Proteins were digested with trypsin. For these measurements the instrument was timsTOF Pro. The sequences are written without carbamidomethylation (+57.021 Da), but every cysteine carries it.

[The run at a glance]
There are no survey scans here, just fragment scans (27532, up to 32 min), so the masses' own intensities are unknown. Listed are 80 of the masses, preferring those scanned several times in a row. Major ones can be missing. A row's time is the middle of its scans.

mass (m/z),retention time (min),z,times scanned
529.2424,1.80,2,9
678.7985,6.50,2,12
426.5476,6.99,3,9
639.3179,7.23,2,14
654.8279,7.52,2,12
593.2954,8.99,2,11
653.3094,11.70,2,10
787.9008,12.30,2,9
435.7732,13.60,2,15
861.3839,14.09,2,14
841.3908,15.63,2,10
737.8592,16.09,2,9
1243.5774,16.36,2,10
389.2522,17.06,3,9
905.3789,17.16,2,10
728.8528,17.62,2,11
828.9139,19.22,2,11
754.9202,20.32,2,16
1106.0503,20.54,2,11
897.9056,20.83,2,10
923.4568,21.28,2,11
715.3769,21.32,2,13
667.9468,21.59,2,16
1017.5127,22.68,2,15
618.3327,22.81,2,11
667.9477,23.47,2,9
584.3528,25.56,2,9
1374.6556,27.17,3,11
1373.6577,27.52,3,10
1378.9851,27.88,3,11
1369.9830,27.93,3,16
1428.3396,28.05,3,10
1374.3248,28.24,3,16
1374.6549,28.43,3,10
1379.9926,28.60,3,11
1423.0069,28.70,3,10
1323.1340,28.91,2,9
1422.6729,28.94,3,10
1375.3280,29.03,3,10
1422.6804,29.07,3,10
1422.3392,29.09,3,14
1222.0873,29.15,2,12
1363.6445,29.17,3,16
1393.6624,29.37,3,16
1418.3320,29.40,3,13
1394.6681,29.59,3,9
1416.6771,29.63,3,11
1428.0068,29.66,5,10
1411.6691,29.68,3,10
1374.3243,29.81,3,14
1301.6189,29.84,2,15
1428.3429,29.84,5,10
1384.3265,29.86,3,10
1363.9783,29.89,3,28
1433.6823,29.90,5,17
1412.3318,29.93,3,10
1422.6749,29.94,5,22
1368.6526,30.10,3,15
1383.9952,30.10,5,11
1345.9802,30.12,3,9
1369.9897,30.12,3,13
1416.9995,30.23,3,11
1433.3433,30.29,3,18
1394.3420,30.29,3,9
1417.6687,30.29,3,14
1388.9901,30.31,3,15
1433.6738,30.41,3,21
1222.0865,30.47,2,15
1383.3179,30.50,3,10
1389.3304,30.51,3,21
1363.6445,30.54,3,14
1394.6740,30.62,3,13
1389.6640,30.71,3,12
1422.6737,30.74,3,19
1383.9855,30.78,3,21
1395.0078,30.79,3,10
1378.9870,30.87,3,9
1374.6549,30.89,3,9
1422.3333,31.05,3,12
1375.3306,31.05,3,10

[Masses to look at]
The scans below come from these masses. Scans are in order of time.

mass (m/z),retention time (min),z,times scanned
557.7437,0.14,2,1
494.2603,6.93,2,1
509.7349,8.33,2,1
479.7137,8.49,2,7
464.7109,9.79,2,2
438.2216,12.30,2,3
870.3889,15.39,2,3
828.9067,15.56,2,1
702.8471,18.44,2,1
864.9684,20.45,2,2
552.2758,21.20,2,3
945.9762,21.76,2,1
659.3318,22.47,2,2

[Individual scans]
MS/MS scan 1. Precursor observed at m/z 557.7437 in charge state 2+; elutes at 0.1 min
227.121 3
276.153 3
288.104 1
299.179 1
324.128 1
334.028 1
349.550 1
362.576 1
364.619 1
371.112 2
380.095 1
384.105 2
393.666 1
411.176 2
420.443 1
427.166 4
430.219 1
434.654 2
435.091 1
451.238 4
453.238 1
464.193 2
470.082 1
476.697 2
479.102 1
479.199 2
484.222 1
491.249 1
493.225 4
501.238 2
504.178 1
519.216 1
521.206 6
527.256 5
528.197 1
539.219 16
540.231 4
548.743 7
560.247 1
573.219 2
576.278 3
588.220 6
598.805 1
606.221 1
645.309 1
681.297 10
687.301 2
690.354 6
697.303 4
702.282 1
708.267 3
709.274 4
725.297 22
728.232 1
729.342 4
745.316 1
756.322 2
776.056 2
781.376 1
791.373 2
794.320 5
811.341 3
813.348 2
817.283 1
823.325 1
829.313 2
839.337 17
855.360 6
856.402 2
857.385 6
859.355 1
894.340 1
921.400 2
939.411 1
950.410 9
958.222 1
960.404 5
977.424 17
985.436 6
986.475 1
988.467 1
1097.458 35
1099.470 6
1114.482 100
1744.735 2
Best match: HGESQWNKE
ID confidence: 99%
Annotation: 276.153 is y2; 324.128 is b3; 411.176 is b7-H2O++; 484.222 is b8++; 521.206 is b5-H2O; 539.219 is b5; 548.743 is prec-H2O++; 576.278 is y4; 687.301 is y5-NH3; 697.303 is a6; 708.267 is b6-NH3; 725.297 is b6; 791.373 is y6; 811.341 is a7; 839.337 is b7; 950.410 is b8-NH3; 960.404 is y8-NH3; 977.424 is y8; 1114.482 is prec

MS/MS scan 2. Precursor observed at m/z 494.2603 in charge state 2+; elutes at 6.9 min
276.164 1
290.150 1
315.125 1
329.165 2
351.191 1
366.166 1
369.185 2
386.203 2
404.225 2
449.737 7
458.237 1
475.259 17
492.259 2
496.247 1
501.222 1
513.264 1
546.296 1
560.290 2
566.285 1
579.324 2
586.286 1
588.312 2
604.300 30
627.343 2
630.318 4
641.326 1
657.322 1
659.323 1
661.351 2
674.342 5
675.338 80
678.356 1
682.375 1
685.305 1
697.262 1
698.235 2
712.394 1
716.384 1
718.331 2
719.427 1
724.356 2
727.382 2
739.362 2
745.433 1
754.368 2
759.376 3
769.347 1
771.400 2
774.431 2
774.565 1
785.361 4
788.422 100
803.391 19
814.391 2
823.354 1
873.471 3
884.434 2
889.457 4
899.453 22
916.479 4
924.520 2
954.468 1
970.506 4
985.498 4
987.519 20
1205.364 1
Best match: AQLAEAQTR
ID confidence: 99%
Annotation: 276.164 is y2; 329.165 is y6-H2O++; 386.203 is y7-NH3++; 404.225 is y3; 449.737 is y8-H2O++; 458.237 is y4-NH3; 475.259 is y4; 513.264 is b5; 566.285 is b6-H2O; 586.286 is y5-H2O; 604.300 is y5; 657.322 is y6-H2O; 675.338 is y6; 771.400 is y7-NH3; 788.422 is y7; 899.453 is y8-NH3; 916.479 is y8; 987.519 is prec

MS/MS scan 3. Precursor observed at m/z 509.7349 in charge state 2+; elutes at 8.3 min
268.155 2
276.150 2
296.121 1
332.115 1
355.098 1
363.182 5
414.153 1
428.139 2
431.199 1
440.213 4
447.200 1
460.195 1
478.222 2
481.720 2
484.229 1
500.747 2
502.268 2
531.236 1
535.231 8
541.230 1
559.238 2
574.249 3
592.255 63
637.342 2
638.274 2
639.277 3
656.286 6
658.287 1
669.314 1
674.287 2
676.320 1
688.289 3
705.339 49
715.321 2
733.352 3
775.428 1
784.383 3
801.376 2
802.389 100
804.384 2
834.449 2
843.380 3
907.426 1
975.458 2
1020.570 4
Best match: DTPLGGDSEK
ID confidence: 99%
Annotation: 276.150 is y2; 296.121 is b3-H2O; 363.182 is y3; 440.213 is internal-PLGGD; 460.195 is y4-H2O; 484.229 is b5; 535.231 is y5; 574.249 is y6-H2O; 592.255 is y6; 638.274 is b7-H2O; 656.286 is b7; 705.339 is y7; 784.383 is y8-H2O; 802.389 is y8

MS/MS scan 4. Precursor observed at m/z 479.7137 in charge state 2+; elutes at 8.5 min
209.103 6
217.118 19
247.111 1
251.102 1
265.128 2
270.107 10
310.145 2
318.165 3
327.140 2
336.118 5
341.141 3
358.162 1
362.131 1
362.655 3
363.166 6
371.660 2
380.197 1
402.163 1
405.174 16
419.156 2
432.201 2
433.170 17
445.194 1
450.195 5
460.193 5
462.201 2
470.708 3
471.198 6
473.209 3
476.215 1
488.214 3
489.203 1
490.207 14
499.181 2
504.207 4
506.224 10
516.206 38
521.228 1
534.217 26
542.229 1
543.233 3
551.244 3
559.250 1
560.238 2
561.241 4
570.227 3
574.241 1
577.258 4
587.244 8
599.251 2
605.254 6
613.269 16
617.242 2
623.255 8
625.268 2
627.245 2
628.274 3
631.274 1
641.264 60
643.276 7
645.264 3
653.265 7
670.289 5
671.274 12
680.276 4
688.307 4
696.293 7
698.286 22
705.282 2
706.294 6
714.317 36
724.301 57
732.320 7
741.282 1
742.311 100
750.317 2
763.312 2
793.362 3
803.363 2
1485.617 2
Best match: HAPGDYTPT
ID confidence: 95%
Annotation: 209.103 is b2; 217.118 is y2; 270.107 is internal-PGD; 318.165 is y3; 336.118 is internal-GDY; 341.141 is internal-APGD; 362.655 is b7-H2O++; 371.660 is b7++; 433.170 is internal-PGDY; 460.193 is b5-H2O; 470.708 is prec-H2O++; 471.198 is prec-NH3++; 534.217 is internal-PGDYT; 613.269 is a6; 623.255 is b6-H2O; 641.264 is b6; 653.265 is y6; 714.317 is a7; 724.301 is b7-H2O; 732.320 is y7-H2O; 742.311 is b7; 750.317 is y7; 803.363 is y8-H2O

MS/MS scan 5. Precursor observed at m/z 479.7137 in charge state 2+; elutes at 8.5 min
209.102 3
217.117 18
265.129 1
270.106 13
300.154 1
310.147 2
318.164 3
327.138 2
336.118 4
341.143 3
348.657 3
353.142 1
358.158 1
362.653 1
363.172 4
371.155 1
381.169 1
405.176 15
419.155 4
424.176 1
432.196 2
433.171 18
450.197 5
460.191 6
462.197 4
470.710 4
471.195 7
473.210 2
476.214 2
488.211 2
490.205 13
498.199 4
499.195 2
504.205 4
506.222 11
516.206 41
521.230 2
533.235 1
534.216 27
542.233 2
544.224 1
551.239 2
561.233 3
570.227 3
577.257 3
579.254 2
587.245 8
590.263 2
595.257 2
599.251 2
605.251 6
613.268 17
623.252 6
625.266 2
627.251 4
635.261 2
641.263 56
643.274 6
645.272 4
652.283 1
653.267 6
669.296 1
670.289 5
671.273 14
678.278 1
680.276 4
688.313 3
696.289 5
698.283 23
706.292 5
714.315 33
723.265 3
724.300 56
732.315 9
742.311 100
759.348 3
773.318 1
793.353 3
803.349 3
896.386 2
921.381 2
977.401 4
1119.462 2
Same precursor as scan 4 and at about the same time. Recurring here: scan 4's b2, b6, b7, y2, y3 and y6.
Best match: HAPGDYTPT
ID confidence: 99%
Annotation: 209.102 is b2; 217.117 is y2; 270.106 is internal-PGD; 300.154 is y3-H2O; 318.164 is y3; 336.118 is internal-GDY; 341.143 is internal-APGD; 362.653 is b7-H2O++; 363.172 is b4; 433.171 is internal-PGDY; 460.191 is b5-H2O; 470.710 is prec-H2O++; 534.216 is internal-PGDYT; 613.268 is a6; 623.252 is b6-H2O; 635.261 is y6-H2O; 641.263 is b6; 653.267 is y6; 714.315 is a7; 724.300 is b7-H2O; 732.315 is y7-H2O; 742.311 is b7; 803.349 is y8-H2O

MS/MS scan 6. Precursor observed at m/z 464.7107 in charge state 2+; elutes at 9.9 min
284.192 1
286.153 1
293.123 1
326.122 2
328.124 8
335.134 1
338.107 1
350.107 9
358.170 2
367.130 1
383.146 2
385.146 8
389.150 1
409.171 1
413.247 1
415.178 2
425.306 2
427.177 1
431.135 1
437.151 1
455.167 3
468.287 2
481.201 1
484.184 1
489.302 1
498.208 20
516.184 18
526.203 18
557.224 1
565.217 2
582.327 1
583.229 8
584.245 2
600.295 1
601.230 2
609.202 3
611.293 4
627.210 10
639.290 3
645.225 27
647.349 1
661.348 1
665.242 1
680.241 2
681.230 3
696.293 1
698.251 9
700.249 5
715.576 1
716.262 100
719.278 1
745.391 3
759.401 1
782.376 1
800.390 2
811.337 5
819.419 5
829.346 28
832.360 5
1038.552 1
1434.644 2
Best match: VLAEMGHGD
ID confidence: 99%
Annotation: 284.192 is b3; 328.124 is y3; 367.130 is y4-H2O; 383.146 is internal-MGHG; 385.146 is y4; 415.178 is y8++; 455.167 is internal-EMGH; 516.184 is y5; 627.210 is y6-H2O; 645.225 is y6; 698.251 is y7-H2O; 716.262 is y7; 811.337 is y8-H2O; 829.346 is y8

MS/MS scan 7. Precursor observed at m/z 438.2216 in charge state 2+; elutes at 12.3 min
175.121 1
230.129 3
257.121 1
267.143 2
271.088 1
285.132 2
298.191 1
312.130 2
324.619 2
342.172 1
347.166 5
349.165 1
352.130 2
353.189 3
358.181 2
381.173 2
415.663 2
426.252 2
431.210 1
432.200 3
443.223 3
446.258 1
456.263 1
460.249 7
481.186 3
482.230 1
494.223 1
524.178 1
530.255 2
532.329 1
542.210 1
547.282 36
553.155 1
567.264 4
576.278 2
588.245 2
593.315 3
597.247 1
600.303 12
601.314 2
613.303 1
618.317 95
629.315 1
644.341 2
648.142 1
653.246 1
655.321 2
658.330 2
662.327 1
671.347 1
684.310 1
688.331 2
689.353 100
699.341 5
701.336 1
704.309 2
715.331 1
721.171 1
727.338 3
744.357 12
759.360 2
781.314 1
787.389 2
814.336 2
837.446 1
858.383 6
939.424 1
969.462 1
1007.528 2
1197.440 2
Best match: WAASLGDR
ID confidence: 99%
Annotation: 175.121 is y1; 230.129 is a2; 347.166 is y3; 443.223 is y4-NH3; 460.249 is y4; 530.255 is y5-NH3; 547.282 is y5; 600.303 is y6-H2O; 618.317 is y6; 671.347 is y7-H2O; 689.353 is y7

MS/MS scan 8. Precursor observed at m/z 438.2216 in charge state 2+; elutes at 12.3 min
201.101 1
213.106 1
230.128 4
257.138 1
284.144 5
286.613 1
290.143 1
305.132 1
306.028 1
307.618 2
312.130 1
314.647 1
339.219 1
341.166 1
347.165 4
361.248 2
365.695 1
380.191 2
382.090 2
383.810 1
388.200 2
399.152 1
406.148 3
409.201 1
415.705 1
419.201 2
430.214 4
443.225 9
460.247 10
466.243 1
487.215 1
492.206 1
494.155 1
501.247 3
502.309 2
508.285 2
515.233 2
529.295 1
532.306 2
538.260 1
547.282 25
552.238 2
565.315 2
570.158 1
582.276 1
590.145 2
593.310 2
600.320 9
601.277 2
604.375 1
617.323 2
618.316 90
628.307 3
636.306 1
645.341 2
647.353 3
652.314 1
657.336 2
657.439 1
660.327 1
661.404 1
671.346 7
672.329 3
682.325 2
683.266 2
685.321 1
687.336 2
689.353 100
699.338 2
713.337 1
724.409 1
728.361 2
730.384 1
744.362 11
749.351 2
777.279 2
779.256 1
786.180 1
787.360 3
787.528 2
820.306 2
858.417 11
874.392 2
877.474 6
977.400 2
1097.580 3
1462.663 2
The same precursor as scan 7 and at about the same time. Shared peaks include that scan's y3, y4, y5, y6 and y7.
Best match: WAASLGDR
ID confidence: 99%
Annotation: 230.128 is a2; 290.143 is y2; 347.165 is y3; 443.225 is y4-NH3; 460.247 is y4; 547.282 is y5; 618.316 is y6; 671.346 is y7-H2O; 672.329 is y7-NH3; 689.353 is y7

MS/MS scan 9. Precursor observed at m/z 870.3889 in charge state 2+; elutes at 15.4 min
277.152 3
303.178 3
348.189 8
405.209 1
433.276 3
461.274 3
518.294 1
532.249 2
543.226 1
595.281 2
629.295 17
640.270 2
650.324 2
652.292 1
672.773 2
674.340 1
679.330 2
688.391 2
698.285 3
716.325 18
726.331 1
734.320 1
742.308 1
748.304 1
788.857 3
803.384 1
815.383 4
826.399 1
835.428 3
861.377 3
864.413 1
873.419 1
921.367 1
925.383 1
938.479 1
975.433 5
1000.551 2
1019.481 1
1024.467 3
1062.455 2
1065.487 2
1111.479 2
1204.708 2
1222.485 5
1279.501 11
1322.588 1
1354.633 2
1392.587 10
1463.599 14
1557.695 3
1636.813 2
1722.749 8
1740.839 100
Best match: YLAIGCSCVSPNDQR
ID confidence: 99%
Annotation: 277.152 is b2; 303.178 is y2; 348.189 is b3; 433.276 is a4; 461.274 is b4; 518.294 is b5; 532.249 is y4; 629.295 is y5; 716.325 is y6; 788.857 is y14++; 815.383 is y7; 861.377 is prec-H2O++; 925.383 is b8; 975.433 is y8; 1062.455 is y9; 1111.479 is b10; 1222.485 is y10; 1279.501 is y11; 1322.588 is b12; 1392.587 is y12

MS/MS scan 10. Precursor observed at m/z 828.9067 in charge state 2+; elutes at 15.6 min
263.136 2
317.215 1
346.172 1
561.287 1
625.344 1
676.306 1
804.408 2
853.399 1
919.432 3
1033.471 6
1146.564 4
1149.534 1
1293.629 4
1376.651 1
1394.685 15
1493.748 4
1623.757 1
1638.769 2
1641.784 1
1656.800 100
Best match: YVTFLNDKDEDAVK
ID confidence: 99%
Annotation: 263.136 is b2; 317.215 is y3; 346.172 is b3-H2O; 561.287 is y5; 676.306 is y6; 804.408 is y7; 853.399 is b7; 919.432 is y8; 1033.471 is y9; 1146.564 is y10; 1293.629 is y11; 1376.651 is y12-H2O; 1394.685 is y12; 1493.748 is y13; 1656.800 is prec

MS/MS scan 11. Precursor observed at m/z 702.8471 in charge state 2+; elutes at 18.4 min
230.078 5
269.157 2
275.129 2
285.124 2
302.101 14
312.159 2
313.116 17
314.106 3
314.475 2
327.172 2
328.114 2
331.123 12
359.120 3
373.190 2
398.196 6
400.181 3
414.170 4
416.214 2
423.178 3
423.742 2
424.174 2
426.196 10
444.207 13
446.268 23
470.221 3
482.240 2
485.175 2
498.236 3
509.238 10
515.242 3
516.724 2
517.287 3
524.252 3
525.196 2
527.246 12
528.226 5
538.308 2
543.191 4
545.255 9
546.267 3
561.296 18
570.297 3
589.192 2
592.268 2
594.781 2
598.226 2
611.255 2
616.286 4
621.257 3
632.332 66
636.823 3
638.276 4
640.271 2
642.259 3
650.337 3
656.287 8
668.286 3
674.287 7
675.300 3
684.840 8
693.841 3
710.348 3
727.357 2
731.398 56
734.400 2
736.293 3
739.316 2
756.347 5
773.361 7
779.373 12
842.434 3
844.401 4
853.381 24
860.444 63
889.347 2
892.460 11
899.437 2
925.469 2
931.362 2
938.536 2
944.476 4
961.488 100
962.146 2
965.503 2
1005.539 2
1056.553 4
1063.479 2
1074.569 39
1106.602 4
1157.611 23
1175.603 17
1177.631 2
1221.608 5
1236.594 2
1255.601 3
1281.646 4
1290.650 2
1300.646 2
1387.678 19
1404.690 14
Best match: NDTLTEVADGTLR
ID confidence: 99%
Annotation: 230.078 is b2; 313.116 is b3-H2O; 331.123 is b3; 416.214 is a4; 426.196 is b4-H2O; 444.207 is b4; 446.268 is y4; 527.246 is b5-H2O; 528.226 is b5-NH3; 545.255 is b5; 561.296 is y5; 632.332 is y6; 636.823 is y12-H2O++; 656.287 is b6-H2O; 674.287 is b6; 693.841 is prec-H2O++; 731.398 is y7; 756.347 is b7-NH3; 773.361 is b7; 842.434 is y8-H2O; 844.401 is b8; 860.444 is y8; 944.476 is y9-NH3; 961.488 is y9; 1056.553 is y10-H2O; 1074.569 is y10; 1157.611 is y11-H2O; 1175.603 is y11; 1290.650 is y12; 1404.690 is prec

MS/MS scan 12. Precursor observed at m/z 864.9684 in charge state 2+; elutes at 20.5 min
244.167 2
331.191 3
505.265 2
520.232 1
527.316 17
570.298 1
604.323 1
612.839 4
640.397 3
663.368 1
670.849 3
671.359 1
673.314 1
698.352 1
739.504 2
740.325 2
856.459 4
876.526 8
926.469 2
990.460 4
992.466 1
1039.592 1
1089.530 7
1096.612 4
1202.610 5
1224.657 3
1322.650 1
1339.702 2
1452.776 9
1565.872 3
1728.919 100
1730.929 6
Best match: YLLDQGYHVIPVSPK
ID confidence: 99%
Annotation: 244.167 is y2; 331.191 is y3; 505.265 is b4; 527.316 is y5; 604.323 is y11-NH3++; 612.839 is y11++; 640.397 is y6; 673.314 is b6-NH3; 856.459 is prec-NH3++; 876.526 is y8; 990.460 is b8; 1039.592 is y9; 1089.530 is b9; 1096.612 is y10; 1202.610 is b10; 1224.657 is y11; 1322.650 is y12-NH3; 1339.702 is y12; 1452.776 is y13; 1565.872 is y14; 1728.919 is prec

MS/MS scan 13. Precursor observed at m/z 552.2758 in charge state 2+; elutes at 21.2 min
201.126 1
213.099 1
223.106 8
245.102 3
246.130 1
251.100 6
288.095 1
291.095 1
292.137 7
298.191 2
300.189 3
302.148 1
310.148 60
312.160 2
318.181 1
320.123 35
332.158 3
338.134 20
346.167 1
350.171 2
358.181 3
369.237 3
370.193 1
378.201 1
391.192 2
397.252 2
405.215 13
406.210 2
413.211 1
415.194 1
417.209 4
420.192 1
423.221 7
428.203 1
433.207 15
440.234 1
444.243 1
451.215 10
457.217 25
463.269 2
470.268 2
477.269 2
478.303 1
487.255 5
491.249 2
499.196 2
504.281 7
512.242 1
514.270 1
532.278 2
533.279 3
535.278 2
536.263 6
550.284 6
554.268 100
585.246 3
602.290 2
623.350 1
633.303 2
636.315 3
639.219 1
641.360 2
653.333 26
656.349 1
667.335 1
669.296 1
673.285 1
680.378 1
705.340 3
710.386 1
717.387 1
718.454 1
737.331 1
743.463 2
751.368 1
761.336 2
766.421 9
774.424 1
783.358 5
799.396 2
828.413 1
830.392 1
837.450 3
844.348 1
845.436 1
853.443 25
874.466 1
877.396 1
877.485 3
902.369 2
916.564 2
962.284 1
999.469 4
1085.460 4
Best match: SYSLVPFPGH
ID confidence: 99%
Annotation: 213.099 is y2; 223.106 is a2; 251.100 is b2; 292.137 is y3-H2O; 300.189 is internal-SLV; 302.148 is internal-FPG; 310.148 is y3; 320.123 is b3-H2O; 338.134 is b3; 423.221 is a4; 433.207 is b4-H2O; 451.215 is b4; 457.217 is y4; 532.278 is b5-H2O; 550.284 is b5; 554.268 is y5; 653.333 is y6; 766.421 is y7; 853.443 is y8

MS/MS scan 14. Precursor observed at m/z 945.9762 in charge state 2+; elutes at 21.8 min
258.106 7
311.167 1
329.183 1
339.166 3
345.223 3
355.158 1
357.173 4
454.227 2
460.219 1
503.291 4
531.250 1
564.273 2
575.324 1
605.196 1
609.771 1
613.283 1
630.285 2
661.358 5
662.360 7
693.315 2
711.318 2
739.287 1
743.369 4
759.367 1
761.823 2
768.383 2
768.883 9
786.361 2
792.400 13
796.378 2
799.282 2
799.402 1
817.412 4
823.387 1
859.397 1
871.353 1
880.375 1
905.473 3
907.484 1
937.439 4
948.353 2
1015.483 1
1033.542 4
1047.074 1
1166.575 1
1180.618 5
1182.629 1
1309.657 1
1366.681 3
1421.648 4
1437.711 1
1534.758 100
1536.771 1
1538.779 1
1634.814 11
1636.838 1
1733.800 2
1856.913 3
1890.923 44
Best match: EQVPAGEFQIMSAGTGIR
ID confidence: 90%
Annotation: 258.106 is b2; 329.183 is a3; 339.166 is b3-H2O; 345.223 is y3; 355.158 is internal-PAGE; 357.173 is b3; 454.227 is b4; 460.219 is internal-QIMS; 503.291 is y5; 564.273 is b6-H2O; 630.285 is internal-PAGEFQ; 661.358 is y7; 693.315 is b7-H2O; 711.318 is b7; 759.367 is y15-NH3++; 792.400 is y8; 817.412 is y16++; 905.473 is y9; 937.439 is prec-NH3++; 1033.542 is y10; 1180.618 is y11; 1309.657 is y12; 1366.681 is y13; 1437.711 is y14; 1534.758 is y15; 1890.923 is prec

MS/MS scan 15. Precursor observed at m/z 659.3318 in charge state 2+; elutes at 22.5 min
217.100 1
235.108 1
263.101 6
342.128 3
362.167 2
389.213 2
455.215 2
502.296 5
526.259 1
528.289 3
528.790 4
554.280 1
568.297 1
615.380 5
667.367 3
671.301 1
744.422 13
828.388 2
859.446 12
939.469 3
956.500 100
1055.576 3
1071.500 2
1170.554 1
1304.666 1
Best match: FDVPDELIVDR
ID confidence: 99%
Annotation: 235.108 is a2; 263.101 is b2; 342.128 is internal-PDE; 362.167 is b3; 389.213 is y3; 455.215 is internal-PDEL; 502.296 is y4; 528.289 is y9++; 568.297 is internal-PDELI; 615.380 is y5; 667.367 is internal-PDELIV; 744.422 is y6; 859.446 is y7; 939.469 is y8-NH3; 956.500 is y8; 1055.576 is y9

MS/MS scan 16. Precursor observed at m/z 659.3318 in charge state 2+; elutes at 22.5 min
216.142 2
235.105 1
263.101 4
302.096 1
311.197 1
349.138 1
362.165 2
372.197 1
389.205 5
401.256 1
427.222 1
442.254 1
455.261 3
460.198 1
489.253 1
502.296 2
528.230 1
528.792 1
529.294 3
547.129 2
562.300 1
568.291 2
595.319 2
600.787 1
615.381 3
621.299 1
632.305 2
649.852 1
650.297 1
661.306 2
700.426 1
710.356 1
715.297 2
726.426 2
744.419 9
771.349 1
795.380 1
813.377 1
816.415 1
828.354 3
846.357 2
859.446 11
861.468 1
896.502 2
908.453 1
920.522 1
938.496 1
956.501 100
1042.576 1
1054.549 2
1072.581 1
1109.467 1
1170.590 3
Same precursor as scan 15 and at about the same time. Recurring here: scan 15's b2, b3, y4, y5, y6, y7 and y8.
Best match: FDVPDELIVDR
ID confidence: 99%
Annotation: 235.105 is a2; 263.101 is b2; 362.165 is b3; 502.296 is y4; 568.291 is internal-PDELI; 615.381 is y5; 744.419 is y6; 859.446 is y7; 938.496 is y8-H2O; 956.501 is y8; 1170.590 is y10

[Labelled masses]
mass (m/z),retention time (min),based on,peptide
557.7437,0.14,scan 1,HGESQWNKE
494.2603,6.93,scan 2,AQLAEAQTR
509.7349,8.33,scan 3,DTPLGGDSEK
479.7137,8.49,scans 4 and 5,HAPGDYTPT
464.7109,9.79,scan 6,VLAEMGHGD
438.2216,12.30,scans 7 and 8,WAASLGDR
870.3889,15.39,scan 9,YLAIGCSCVSPNDQR
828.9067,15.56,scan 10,YVTFLNDKDEDAVK
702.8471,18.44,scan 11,NDTLTEVADGTLR
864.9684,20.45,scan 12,YLLDQGYHVIPVSPK
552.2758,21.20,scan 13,SYSLVPFPGH
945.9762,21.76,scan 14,EQVPAGEFQIMSAGTGIR
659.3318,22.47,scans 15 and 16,FDVPDELIVDR